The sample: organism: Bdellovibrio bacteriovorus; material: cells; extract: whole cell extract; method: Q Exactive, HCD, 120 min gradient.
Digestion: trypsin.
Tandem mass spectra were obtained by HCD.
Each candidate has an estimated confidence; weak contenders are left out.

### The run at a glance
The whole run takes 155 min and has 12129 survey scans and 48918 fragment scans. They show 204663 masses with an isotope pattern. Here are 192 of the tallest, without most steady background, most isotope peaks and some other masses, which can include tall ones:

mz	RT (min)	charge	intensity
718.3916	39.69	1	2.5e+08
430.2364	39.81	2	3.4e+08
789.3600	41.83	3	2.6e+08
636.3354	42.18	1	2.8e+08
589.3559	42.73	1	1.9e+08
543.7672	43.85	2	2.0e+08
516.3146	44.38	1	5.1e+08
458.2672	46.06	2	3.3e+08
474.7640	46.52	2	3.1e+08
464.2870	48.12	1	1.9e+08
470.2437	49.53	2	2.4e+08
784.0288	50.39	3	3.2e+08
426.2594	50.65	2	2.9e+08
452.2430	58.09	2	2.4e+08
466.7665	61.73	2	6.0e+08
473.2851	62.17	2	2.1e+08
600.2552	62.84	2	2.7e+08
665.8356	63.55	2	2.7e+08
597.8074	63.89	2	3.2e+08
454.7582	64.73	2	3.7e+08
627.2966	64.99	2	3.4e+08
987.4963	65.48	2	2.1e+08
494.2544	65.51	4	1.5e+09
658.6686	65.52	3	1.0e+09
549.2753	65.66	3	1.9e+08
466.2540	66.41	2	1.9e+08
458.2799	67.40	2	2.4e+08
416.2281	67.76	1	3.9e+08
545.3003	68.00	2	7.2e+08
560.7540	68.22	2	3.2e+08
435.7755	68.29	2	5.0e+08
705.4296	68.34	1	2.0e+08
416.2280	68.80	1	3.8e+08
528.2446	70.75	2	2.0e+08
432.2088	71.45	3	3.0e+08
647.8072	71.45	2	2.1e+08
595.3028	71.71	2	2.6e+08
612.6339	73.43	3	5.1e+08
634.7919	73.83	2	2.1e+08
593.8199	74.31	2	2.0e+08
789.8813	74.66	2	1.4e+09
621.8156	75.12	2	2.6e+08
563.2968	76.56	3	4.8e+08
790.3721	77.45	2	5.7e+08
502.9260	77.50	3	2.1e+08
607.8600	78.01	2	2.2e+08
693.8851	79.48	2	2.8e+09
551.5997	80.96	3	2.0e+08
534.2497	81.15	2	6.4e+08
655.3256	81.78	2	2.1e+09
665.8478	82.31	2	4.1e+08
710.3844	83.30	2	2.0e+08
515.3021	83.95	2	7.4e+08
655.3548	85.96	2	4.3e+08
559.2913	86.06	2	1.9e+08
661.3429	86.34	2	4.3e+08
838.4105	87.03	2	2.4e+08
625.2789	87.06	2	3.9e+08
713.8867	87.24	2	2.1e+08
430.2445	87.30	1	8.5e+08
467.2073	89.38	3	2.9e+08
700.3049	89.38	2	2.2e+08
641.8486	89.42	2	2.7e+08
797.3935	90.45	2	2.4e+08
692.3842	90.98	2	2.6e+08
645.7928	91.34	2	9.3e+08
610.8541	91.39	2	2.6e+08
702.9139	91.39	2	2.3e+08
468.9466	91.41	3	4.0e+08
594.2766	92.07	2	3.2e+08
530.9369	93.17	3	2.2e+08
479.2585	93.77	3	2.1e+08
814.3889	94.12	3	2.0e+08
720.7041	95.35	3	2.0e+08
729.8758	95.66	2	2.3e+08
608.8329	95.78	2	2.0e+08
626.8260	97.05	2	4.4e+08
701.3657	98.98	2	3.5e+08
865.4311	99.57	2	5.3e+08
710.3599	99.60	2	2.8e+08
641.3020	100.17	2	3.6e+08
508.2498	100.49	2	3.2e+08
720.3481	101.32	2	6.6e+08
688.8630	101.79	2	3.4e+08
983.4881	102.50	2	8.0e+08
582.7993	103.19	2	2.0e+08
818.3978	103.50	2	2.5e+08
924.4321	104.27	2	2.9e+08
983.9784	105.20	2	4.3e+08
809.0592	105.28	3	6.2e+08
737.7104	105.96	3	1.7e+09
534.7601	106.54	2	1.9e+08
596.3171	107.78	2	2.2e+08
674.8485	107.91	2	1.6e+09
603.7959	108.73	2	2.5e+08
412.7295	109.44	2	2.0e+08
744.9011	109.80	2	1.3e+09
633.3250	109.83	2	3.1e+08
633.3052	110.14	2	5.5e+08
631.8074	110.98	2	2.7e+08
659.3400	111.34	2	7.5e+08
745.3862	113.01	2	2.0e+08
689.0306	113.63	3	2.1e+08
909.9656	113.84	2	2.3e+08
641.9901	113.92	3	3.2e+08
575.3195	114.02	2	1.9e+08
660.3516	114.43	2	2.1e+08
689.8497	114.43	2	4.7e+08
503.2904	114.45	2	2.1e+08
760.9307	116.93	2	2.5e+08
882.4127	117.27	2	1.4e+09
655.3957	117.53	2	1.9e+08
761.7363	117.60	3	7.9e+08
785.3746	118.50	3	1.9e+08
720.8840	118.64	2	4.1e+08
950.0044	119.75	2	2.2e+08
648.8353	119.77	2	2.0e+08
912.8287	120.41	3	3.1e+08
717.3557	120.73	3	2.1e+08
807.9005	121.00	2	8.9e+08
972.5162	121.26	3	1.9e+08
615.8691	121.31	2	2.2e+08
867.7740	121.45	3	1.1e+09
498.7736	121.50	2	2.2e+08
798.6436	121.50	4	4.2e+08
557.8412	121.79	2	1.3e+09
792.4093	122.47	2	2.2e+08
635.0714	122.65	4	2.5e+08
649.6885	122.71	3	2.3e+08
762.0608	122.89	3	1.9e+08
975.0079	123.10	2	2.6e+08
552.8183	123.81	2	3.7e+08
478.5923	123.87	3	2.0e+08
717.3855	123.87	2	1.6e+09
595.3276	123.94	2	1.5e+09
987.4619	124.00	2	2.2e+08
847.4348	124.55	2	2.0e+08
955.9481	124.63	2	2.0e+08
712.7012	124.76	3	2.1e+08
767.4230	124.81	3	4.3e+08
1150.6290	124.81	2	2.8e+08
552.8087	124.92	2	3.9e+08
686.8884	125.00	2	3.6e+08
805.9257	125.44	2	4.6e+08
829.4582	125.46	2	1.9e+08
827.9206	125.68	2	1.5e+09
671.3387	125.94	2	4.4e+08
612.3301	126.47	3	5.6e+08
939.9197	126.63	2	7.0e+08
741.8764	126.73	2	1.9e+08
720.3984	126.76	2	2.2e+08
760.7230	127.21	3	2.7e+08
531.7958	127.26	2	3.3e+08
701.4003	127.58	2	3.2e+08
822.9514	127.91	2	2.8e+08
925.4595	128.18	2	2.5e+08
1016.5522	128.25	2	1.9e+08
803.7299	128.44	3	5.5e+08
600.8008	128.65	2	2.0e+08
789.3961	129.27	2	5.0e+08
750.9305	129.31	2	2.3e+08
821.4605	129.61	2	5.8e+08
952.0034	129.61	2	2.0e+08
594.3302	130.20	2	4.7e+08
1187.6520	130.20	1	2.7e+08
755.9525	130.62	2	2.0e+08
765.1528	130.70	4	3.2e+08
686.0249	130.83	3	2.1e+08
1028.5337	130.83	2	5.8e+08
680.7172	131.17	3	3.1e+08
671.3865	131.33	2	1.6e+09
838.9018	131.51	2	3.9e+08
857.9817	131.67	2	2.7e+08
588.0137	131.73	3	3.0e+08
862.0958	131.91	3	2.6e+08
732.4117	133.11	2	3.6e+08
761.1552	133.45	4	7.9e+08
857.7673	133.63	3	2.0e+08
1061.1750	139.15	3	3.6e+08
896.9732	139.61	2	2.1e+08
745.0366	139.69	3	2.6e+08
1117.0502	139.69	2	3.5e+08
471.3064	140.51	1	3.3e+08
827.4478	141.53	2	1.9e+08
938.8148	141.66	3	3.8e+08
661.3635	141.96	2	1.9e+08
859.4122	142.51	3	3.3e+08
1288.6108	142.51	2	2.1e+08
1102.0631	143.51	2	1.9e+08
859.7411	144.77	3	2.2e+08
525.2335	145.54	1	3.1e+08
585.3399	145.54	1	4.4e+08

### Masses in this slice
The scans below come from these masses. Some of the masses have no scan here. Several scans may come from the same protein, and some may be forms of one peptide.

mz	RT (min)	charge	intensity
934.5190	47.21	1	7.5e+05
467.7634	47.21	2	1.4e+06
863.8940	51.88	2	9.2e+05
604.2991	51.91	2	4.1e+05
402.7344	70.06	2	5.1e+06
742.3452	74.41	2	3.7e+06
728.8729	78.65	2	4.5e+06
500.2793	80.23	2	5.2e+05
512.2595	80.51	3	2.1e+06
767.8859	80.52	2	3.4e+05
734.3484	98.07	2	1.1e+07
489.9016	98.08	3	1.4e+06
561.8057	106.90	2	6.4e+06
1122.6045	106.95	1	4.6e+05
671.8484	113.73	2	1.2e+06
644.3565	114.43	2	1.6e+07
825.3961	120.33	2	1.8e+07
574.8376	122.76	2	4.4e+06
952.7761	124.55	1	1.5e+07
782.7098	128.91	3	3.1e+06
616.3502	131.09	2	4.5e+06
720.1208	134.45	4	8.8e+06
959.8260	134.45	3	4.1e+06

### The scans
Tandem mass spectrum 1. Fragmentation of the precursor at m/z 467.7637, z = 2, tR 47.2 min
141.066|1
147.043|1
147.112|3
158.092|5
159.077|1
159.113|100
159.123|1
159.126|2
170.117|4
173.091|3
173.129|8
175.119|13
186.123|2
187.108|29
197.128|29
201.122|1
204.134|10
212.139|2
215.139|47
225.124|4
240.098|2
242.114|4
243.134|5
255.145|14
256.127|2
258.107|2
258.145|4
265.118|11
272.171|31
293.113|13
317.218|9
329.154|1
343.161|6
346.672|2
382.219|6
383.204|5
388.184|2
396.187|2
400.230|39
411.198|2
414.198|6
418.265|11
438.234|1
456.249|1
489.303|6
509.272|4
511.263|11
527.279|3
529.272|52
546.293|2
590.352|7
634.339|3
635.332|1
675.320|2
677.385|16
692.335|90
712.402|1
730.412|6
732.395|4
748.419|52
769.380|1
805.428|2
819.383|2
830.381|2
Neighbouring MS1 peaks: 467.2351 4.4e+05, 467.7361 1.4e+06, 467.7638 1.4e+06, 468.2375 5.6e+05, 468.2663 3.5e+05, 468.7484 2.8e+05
Proposed sequence: SVASTATLGK
Match probability: 0.99
Close rivals: nothing close
Assigned peaks: a2 = 159.113, y8 = 748.419, b2 = 187.108, y7 = 677.385, y4 = 418.265, y2 = 204.134, y3 = 317.218, y6 = 590.352, y5 = 489.303, y8-H2O = 730.412, b3 = 258.145, y1 = 147.112, y2-H2O = 186.123

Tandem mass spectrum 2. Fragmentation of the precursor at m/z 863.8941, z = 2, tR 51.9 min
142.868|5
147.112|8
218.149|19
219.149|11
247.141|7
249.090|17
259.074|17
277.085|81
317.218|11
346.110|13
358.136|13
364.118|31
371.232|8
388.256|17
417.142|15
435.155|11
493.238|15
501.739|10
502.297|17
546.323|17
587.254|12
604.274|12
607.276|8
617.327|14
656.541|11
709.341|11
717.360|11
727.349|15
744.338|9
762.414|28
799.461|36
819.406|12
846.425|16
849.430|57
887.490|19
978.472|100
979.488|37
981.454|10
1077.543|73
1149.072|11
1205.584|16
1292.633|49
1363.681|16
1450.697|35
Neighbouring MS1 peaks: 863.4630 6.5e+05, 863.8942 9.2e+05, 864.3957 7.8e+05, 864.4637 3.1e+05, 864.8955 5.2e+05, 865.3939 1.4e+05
Proposed sequence: none found

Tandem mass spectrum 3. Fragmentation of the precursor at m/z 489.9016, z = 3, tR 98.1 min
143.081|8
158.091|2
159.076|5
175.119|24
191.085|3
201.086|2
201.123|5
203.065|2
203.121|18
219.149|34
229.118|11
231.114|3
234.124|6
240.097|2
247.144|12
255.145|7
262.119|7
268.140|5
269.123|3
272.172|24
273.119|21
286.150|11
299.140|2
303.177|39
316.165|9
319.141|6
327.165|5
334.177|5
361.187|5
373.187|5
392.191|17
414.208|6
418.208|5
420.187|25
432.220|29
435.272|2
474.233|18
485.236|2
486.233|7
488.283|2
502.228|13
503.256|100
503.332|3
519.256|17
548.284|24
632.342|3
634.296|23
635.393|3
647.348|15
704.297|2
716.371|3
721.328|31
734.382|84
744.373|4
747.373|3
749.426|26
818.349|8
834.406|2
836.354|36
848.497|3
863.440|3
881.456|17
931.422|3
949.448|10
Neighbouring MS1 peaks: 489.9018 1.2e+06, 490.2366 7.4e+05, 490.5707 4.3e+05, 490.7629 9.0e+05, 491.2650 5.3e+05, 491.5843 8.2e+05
Proposed sequence: TGNFVIDSMAEQR
Match probability: 0.99
Close rivals: nothing close
Assigned peaks: y4 = 503.256, y2 = 303.177, y7 = 836.354, y6 = 721.328, y3 = 432.220, b4 = 420.187, y1 = 175.119, y5 = 634.296, b3 = 273.119, b5 = 519.256, a4 = 392.191, b5-NH3 = 502.228, y2-NH3 = 286.150, internal-ID = 229.118, y8 = 949.448, y7-H2O = 818.349, internal-NF = 262.119, y4-NH3 = 486.233, internal-NF-CO = 234.124, y3-H2O = 414.208, internal-GNF = 319.141, b2 = 159.076, internal-GNFV = 418.208, internal-ID-CO = 201.123, internal-NFV = 361.187, b6 = 632.342, y8-H2O = 931.422, b7 = 747.373, internal-DS = 203.065, y1-NH3 = 158.091, internal-AE = 201.086, b8 = 834.406, y6-NH3 = 704.297
Another precursor seems to contribute: VFSVFEPR, 2+, precursor 490.76. Ions: b2 = 247.144, y2 = 272.172, b3 = 334.177, y4 = 548.284, y5 = 647.348, y6 = 734.382, y7 = 881.456

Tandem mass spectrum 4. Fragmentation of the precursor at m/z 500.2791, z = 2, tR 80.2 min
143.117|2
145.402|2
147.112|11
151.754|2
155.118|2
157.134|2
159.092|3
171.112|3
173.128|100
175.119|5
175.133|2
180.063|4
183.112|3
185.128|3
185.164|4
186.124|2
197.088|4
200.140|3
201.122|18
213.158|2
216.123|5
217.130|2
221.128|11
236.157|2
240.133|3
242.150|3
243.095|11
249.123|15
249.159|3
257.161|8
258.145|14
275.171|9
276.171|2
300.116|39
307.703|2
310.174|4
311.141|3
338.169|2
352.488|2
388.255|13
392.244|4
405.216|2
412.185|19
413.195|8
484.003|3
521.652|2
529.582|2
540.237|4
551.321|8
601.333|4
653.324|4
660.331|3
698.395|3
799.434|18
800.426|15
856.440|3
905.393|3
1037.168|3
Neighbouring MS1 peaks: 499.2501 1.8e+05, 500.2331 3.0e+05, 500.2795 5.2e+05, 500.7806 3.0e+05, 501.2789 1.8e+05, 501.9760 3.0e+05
Proposed sequence: TVTFYIQK
Match probability: 0.99
Close rivals: nothing close
Assigned peaks: a2 = 173.128, internal-TFY = 412.185, y6 = 799.434, b2 = 201.122, internal-TF = 249.123, y2-NH3 = 258.145, y3 = 388.255, y1 = 147.112, internal-TF-CO = 221.128, y2 = 275.171, y2-H2O = 257.161, y4 = 551.321, y5 = 698.395, internal-FY = 311.141, b2-H2O = 183.112, internal-IQ = 242.150, internal-YIQ = 405.216

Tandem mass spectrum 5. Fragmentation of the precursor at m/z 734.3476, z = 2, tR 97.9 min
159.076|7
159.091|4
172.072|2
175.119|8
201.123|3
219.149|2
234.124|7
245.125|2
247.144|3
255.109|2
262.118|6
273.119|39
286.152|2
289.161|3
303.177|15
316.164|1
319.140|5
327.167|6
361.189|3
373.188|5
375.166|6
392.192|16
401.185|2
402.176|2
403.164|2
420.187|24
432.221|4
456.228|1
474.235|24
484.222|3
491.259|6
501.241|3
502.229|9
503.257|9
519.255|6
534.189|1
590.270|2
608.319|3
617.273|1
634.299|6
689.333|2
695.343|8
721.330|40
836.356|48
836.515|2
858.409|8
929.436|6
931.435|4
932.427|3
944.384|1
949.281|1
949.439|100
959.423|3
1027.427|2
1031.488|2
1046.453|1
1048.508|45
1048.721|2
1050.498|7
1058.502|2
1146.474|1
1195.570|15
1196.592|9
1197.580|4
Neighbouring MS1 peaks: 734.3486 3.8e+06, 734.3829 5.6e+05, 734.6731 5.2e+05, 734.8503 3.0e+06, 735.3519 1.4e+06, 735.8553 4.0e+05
Same neutral mass as scan 3, at another charge and at about the same time. Shared peaks include that scan's y1, y2, y3, y4, y5, y6, y7 and y8.
Proposed sequence: TGNFVIDSMAEQR
Match probability: 0.99
Close rivals: nothing close
Assigned peaks: y8 = 949.439, y7 = 836.356, y9 = 1048.508, y6 = 721.330, b3 = 273.119, b4 = 420.187, a4 = 392.192, y2 = 303.177, y10 = 1195.570, b5-NH3 = 502.229, y4 = 503.257, y1 = 175.119, internal-NF-CO = 234.124, b2 = 159.076, b5 = 519.255, a5 = 491.259, internal-NF = 262.118, y5 = 634.299, internal-GNF = 319.140, y8-H2O = 931.435, y3 = 432.221, b5-H2O = 501.241, internal-FV = 247.144, internal-NFV = 361.189, y2-NH3 = 286.152, y9-NH3 = 1031.488, a3 = 245.125, internal-FV-CO = 219.149, b3-H2O = 255.109, b4-NH3 = 403.164, b4-H2O = 402.176, internal-GN = 172.072, y5-NH3 = 617.273

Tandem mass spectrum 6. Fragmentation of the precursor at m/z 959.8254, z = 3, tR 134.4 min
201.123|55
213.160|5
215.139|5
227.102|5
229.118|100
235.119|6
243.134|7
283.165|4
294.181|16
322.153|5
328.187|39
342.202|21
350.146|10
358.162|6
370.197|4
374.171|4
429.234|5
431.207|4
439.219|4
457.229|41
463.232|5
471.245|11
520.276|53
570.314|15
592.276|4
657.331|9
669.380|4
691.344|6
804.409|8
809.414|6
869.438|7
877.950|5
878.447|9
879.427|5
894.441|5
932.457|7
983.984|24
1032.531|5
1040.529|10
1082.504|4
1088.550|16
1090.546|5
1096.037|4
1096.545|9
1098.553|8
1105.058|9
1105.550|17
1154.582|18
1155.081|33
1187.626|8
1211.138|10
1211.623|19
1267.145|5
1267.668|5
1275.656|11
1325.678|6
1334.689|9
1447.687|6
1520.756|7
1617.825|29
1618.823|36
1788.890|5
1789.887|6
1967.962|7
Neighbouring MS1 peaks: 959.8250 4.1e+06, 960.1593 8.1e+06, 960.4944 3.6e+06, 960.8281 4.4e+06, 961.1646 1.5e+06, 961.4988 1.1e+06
Proposed sequence: DLVEIVELPDHPWFVGVQFHPEFK
Match probability: 0.99
Close rivals: nothing close
Assigned peaks: b2 = 229.118, a2 = 201.123, y4 = 520.276, b4 = 457.229, b3 = 328.187, y13 iso1 = 1618.823, y19 2+ iso1 = 1155.081, y13 = 1617.825, y16 2+ = 983.984, internal-LVE = 342.202, y19 2+ = 1154.582, y18 2+ iso1 = 1105.550, y9 = 1088.550, y2 = 294.181, b5 = 570.314, internal-EIVE = 471.245, y21 2+ = 1275.656, y20 2+ = 1211.138, y17 2+ = 1040.529, internal-PDH = 350.146, y18 2+ = 1105.058, y11 = 1334.689, y18-NH3 2+ = 1096.545, y5 = 657.331, y14 2+ iso1 = 878.447, y6 = 804.409, y10 = 1187.626, internal-EI = 243.134, y14-NH3 2+ = 869.438, y12 = 1520.756, y7 = 932.457, y13 2+ = 809.414, internal-HP = 235.119, a4 = 429.234, internal-PE = 227.102, y14 2+ = 877.950, y21-NH3 2+ = 1267.145, internal-EI-CO = 215.139, internal-LV = 213.160, internal-LPDH = 463.232, b4-H2O = 439.219, b6 = 669.380, y18-H2O 2+ = 1096.037, internal-PWF = 431.207, internal-PEF = 374.171

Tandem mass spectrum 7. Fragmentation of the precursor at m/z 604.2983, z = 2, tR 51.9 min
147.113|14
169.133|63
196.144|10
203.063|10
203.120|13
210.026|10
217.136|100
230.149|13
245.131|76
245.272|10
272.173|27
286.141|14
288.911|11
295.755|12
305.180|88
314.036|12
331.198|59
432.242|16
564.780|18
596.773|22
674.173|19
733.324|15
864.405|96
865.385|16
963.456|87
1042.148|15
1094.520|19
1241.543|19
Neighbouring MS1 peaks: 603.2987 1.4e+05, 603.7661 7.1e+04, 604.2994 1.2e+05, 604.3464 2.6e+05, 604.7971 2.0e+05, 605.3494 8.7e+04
Proposed sequence: IMVSSEETPSK
Match probability: 0.99
Close rivals: nothing close
Assigned peaks: a2 = 217.136, y8 = 864.405, y9 = 963.456, b2 = 245.131, y3 = 331.198, y10 = 1094.520, y4 = 432.242, y1 = 147.113, internal-TPS = 286.141

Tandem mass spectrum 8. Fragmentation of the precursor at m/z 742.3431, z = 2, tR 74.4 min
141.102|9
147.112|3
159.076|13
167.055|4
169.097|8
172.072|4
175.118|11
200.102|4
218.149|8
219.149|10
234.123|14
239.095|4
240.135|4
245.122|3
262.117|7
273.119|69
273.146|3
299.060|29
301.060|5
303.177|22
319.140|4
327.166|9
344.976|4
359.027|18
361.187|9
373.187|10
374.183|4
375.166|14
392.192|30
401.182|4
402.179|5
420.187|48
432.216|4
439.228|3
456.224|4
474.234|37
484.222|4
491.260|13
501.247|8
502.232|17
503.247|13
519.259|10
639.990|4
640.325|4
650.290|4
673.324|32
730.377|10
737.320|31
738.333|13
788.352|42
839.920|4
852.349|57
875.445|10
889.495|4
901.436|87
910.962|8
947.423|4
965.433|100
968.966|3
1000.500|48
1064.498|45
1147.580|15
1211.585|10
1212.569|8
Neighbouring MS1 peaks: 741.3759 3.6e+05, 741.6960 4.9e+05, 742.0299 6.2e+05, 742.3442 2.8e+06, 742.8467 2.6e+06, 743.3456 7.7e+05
Against scan 3, the neutral mass is about 15.99 Da heavier. Recurring here: scan 3's b2, b3, b4, b5, y1, y2 and y3. Shifted by that mass: scan 3's y5 to 650.290, y6 to 737.320, y7 to 852.349, y8 to 965.433.
Proposed sequence: TGNFVIDSM(+15.99)AEQR
Match probability: 0.99
Close rivals: nothing close
Assigned peaks: y8 = 965.433, y8-CH4SO = 901.436, b3 = 273.119, y7 = 852.349, y9-CH4SO = 1000.500, b4 = 420.187, y9 = 1064.498, y7-CH4SO = 788.352, y6-CH4SO = 673.324, y6 = 737.320, a4 = 392.192, y2 = 303.177, b5-NH3 = 502.232, internal-NF-CO = 234.123, b2 = 159.076, a5 = 491.260, y1 = 175.118, b5 = 519.259, internal-NFV = 361.187, b5-H2O = 501.247, internal-NF = 262.117, b4-H2O = 402.179, internal-GNF = 319.140, internal-GN = 172.072, y8-H2O = 947.423, y3 = 432.216, y5 = 650.290, a3 = 245.122

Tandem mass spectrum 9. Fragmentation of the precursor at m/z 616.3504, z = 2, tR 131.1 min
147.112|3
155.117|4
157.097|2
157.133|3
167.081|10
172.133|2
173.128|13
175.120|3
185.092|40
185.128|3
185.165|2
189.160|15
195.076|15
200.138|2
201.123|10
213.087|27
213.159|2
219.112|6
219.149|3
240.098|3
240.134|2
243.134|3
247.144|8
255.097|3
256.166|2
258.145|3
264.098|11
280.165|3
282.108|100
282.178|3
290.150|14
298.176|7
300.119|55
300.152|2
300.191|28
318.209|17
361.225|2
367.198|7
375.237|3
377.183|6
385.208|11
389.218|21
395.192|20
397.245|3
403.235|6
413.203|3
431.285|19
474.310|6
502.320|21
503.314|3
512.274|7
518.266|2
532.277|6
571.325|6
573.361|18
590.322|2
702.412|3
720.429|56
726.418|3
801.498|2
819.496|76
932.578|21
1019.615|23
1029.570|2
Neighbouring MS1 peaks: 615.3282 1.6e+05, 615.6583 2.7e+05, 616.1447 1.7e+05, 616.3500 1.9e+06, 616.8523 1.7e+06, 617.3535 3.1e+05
Proposed sequence: unknown

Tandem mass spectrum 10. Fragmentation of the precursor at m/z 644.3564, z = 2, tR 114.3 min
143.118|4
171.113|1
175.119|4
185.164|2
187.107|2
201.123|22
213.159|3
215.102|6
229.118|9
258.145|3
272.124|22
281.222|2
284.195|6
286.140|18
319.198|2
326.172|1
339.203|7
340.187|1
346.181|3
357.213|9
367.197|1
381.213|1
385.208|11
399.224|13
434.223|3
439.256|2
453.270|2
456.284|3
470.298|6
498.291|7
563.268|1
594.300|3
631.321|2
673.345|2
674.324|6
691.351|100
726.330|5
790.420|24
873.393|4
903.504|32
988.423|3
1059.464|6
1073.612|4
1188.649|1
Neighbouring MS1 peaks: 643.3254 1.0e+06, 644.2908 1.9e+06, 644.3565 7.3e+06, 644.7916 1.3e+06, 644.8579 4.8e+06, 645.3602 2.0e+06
Proposed sequence: VDGILVPGGFGTR
Match probability: 0.99
Close rivals: nothing close
Assigned peaks: y7 = 691.351, y9 = 903.504, y8 = 790.420, b3 = 272.124, internal-DGI = 286.140, internal-DGIL = 399.224, b4 = 385.208, a4 = 357.213, b5 = 498.291, y7-NH3 = 674.324, b2 = 215.102, internal-GIL = 284.195, a5 = 470.298, y11 = 1073.612, internal-GI-CO = 143.118, y1 = 175.119, y6 = 594.300, internal-LV = 213.159, y7 2+ = 346.181, y7-H2O = 673.345, a2 = 187.107, internal-LV-CO = 185.164, b4-H2O = 367.197, internal-GI = 171.113

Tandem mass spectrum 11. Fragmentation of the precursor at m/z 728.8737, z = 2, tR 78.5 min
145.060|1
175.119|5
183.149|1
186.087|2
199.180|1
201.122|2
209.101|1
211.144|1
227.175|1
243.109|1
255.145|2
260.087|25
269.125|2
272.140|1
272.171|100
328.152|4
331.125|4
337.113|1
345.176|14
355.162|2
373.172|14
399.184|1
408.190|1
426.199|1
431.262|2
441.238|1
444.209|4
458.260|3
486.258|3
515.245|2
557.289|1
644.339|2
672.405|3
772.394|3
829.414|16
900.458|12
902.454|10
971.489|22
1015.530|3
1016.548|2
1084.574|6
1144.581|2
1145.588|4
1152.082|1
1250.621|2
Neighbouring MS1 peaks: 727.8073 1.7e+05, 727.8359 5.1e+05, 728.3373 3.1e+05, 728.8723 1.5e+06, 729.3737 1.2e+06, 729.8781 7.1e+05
Proposed sequence: SGDIIAAGGATGVDPR
Match probability: 0.99
Close rivals: nothing close
Assigned peaks: y2 = 272.171, b3 = 260.087, y9 = 829.414, b4 = 373.172, a4 = 345.176, y10 = 900.458, y12 = 1084.574, y1 = 175.119, y8 = 772.394, a5 = 458.260, b5 = 486.258, internal-AGG = 186.087, y2-NH3 = 255.145, y6 = 644.339, b4-H2O = 355.162, b6 = 557.289, internal-II = 227.175, internal-II-CO = 199.180, b2 = 145.060

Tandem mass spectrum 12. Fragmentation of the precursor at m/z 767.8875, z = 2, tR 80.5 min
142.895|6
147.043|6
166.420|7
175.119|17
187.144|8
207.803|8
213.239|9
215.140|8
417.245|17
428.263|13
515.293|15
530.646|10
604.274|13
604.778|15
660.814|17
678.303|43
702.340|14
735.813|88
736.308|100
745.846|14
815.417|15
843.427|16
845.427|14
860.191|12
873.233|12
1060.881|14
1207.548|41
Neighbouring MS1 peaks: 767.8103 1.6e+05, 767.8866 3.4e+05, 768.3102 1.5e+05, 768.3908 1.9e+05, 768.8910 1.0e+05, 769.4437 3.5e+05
Proposed sequence: ITLGGYDYHSPGVR
Match probability: 0.90
Close rivals: nothing close
Assigned peaks: y11 = 1207.548, y12 2+ = 660.814, y1 = 175.119, y5 = 515.293, y11 2+ iso1 = 604.778, y7 = 815.417, b7-H2O = 702.340, y4 = 428.263, y11 2+ = 604.274, a2 = 187.144, b2 = 215.140

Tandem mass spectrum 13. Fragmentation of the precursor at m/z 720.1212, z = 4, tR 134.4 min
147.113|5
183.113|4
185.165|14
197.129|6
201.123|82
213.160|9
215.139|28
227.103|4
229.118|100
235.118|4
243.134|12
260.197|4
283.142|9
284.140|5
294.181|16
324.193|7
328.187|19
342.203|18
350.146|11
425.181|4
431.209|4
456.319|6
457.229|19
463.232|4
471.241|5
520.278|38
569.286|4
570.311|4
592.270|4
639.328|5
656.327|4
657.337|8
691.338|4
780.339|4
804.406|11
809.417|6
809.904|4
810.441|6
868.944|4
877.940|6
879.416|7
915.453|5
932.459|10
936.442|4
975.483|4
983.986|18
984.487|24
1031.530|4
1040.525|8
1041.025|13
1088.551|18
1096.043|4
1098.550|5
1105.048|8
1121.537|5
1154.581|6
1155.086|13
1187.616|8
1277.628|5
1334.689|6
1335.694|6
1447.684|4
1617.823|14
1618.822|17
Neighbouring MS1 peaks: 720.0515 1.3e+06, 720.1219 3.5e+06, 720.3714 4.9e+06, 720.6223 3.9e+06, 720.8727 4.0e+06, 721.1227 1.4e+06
Same neutral mass as scan 6, at another charge and at about the same time. Shared peaks include that scan's y11, y13, y13 2+, y14 2+, y16 2+, y17 2+, y18 2+ and y19 2+.
Proposed sequence: DLVEIVELPDHPWFVGVQFHPEFK
Match probability: 0.99
Close rivals: nothing close
Assigned peaks: b2 = 229.118, a2 = 201.123, y4 = 520.278, internal-EI-CO = 215.139, y16 2+ iso1 = 984.487, b3 = 328.187, b4 = 457.229, y16 2+ = 983.986, y9 = 1088.551, internal-LVE = 342.203, y13 iso1 = 1618.822, y2 = 294.181, y13 = 1617.823, internal-LV-CO = 185.165, y17 2+ iso1 = 1041.025, y19 2+ iso1 = 1155.086, internal-EI = 243.134, internal-PDH = 350.146, y6 = 804.406, y7 = 932.459, internal-LV = 213.160, y18 2+ = 1105.048, y5 = 657.337, y10 = 1187.616, y17 2+ = 1040.525, internal-LVE-H2O = 324.193, y11 iso1 = 1335.694, y13 2+ = 809.417, y19 2+ = 1154.581, y11 = 1334.689, y14 2+ = 877.940, y5-H2O = 639.328, internal-PW = 284.140, y1 = 147.113, y14-H2O 2+ = 868.944, internal-HP = 235.118, y18-H2O 2+ = 1096.043, b5 = 570.311, y16 3+ = 656.327, internal-PWF = 431.209, internal-PE = 227.103, y8 = 1031.530, internal-LPDH = 463.232

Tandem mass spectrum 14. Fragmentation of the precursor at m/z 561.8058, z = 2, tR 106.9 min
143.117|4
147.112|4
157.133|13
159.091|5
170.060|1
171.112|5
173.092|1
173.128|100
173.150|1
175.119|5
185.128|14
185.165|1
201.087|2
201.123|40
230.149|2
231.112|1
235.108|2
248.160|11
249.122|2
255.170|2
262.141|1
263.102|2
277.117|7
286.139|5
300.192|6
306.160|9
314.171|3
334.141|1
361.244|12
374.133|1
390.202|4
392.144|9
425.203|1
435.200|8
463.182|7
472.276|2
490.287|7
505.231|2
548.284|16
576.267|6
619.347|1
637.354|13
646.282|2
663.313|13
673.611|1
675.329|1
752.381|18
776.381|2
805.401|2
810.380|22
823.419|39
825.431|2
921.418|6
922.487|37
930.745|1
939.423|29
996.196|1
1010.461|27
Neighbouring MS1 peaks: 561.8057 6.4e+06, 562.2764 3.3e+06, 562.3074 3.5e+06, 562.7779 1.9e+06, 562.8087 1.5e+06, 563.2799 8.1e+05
Proposed sequence: SIVADFELTK
Match probability: 0.99
Close rivals: nothing close
Assigned peaks: a2 = 173.128, b2 = 201.123, y7 = 823.419, y8 = 922.487, y6 = 752.381, y5 = 637.354, y3 = 361.244, y2 = 248.160, internal-DFE = 392.144, internal-FE = 277.117, internal-ADFE = 463.182, y4 = 490.287, b3 = 300.192, internal-VAD = 286.139, internal-VA = 171.112, internal-VA-CO = 143.117, y1 = 147.112, internal-FEL = 390.202, internal-DF-CO = 235.108, internal-DFEL = 505.231, internal-DF = 263.102, y4-H2O = 472.276, internal-FE-CO = 249.122, y2-H2O = 230.149, y7-H2O = 805.401, internal-DFE-H2O = 374.133, internal-ADF = 334.141, y5-H2O = 619.347

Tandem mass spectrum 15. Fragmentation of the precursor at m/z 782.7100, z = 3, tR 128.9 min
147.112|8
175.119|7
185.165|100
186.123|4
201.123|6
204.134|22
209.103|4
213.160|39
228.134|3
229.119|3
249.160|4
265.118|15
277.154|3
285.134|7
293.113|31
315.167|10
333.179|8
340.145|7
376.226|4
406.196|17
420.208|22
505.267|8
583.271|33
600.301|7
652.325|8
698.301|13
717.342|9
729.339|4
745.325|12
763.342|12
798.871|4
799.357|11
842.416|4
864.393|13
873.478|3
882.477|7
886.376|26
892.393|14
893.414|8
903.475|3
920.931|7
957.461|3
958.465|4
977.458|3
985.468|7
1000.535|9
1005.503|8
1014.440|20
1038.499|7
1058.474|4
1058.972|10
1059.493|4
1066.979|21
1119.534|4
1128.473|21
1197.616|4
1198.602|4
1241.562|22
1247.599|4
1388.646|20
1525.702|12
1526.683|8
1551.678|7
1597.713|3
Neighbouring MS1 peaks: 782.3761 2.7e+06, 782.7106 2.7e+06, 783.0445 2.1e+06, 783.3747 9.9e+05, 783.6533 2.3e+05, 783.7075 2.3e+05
Proposed sequence: VIYEIMAHFLNGASTDYSEGK at M+1
Match probability: 0.99
Close rivals: nothing close
Assigned peaks: a2 = 185.165, b2 = 213.160, y5 = 583.271, internal-YE = 293.113, y8 = 886.376, y2 = 204.134, y4 = 420.208, y12 = 1241.562, y11 = 1128.473, y19 2+ = 1066.979, y10 = 1014.440, y13 = 1388.646, internal-IYE = 406.196, internal-YE-CO = 265.118, y16 2+ = 864.393, y6 = 698.301, y14 = 1525.702, y14 2+ = 763.342, y7 = 799.357, y3-H2O = 315.167, y19-NH3 2+ iso1 = 1058.972, y1 = 147.112, y3 = 333.179, b4 = 505.267, y18 2+ = 985.468, internal-HF = 285.134, internal-MAH = 340.145, y17 2+ = 920.931, y2-H2O = 186.123, b3 = 376.226, internal-IY-CO = 249.160, y19-NH3 2+ = 1058.474, y15 2+ = 798.871, internal-AH = 209.103, internal-IY = 277.154, internal-LN = 228.134

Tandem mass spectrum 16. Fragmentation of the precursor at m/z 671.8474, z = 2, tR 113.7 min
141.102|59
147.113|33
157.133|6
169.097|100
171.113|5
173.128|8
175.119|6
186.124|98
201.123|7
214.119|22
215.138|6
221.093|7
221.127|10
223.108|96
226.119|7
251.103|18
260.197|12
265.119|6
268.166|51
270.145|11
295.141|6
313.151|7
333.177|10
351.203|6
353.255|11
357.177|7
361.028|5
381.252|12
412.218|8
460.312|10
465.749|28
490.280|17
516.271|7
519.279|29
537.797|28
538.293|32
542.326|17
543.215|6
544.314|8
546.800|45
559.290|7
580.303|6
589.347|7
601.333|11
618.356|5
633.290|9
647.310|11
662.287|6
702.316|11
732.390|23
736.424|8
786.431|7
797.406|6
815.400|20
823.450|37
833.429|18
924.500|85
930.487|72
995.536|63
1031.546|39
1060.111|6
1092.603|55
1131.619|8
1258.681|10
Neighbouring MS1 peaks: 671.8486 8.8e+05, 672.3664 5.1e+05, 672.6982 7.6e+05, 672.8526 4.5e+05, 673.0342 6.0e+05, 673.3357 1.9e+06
Proposed sequence: SYPATSFESILK
Match probability: 0.99
Close rivals: nothing close
Assigned peaks: a2 = 223.108, y8 = 924.500, y9 = 995.536, y10 = 1092.603, y10 2+ = 546.800, y7 = 823.450, y1 = 147.113, y10-NH3 2+ = 538.293, y10-H2O 2+ = 537.797, b2 = 251.103, y2 = 260.197, internal-PAT = 270.145, y4 = 460.312, internal-PATSFE = 633.290, y6 = 736.424, internal-PATS = 357.177, y5 = 589.347
Another precursor seems to contribute: NVPAVIYGAVTPTNVSVGEK, 3+, precursor 672.37. Ions: b2 = 214.119, y3 = 333.177, y5 = 519.279, y7 = 732.390, y9 = 930.487

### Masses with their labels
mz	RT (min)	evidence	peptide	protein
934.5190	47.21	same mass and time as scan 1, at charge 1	SVASTATLGK	Uncharacterized protein (Q6MK80)
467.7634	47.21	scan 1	SVASTATLGK	Uncharacterized protein (Q6MK80)
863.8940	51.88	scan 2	no label	-
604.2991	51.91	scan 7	IMVSSEETPSK	histidine kinase (Q6MI20)
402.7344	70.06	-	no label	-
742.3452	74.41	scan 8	TGNFVIDSM(+15.99)AEQR	pyrG
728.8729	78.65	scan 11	SGDIIAAGGATGVDPR	Uncharacterized protein (Q6MK80)
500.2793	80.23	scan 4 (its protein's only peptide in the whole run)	TVTFYIQK	Pyridoxamine 5'-phosphate oxidase putative domain-containing protein (Q6MJU8) (rests on one peptide)
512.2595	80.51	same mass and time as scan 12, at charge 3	ITLGGYDYHSPGVR	Uncharacterized protein (Q6MK80)
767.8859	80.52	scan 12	ITLGGYDYHSPGVR	Uncharacterized protein (Q6MK80)
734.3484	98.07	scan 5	TGNFVIDSMAEQR	pyrG
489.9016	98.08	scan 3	TGNFVIDSMAEQR	pyrG
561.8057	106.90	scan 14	SIVADFELTK	HD-GYP domain-containing protein (Q6MM25)
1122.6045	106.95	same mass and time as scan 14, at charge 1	SIVADFELTK	HD-GYP domain-containing protein (Q6MM25)
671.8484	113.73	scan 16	SYPATSFESILK	histidine kinase (Q6MI20)
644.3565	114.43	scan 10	VDGILVPGGFGTR	pyrG
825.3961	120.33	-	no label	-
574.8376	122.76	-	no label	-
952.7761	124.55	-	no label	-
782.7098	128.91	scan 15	VIYEIMAHFLNGASTDYSEGK at M+1	HD-GYP domain-containing protein (Q6MM25)
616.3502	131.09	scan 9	no label	-
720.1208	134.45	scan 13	DLVEIVELPDHPWFVGVQFHPEFK	pyrG
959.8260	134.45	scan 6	DLVEIVELPDHPWFVGVQFHPEFK	pyrG

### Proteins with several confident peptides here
- Scans 1, 11 and 12: 3 peptides of Uncharacterized protein (Bd2530, Q6MK80). These scans cover residues 125-134, 262-277 and 318-331 of its 470 residues.
- Scans 3, 5, 6, 8, 10 and 13: 3 peptides of CTP synthase (pyrG, Q6MPP0). These scans cover residues 345-357, 412-424 and 490-513 of its 534 residues.
- Scans 7 and 16: 2 peptides of histidine kinase (Bd3359, Q6MI20). These scans cover residues 228-239 and 535-545 of its 626 residues.
- Scans 14 and 15: 2 peptides of HD-GYP domain-containing protein (Bd1822, Q6MM25). These scans cover residues 233-253 and 261-270 of its 463 residues.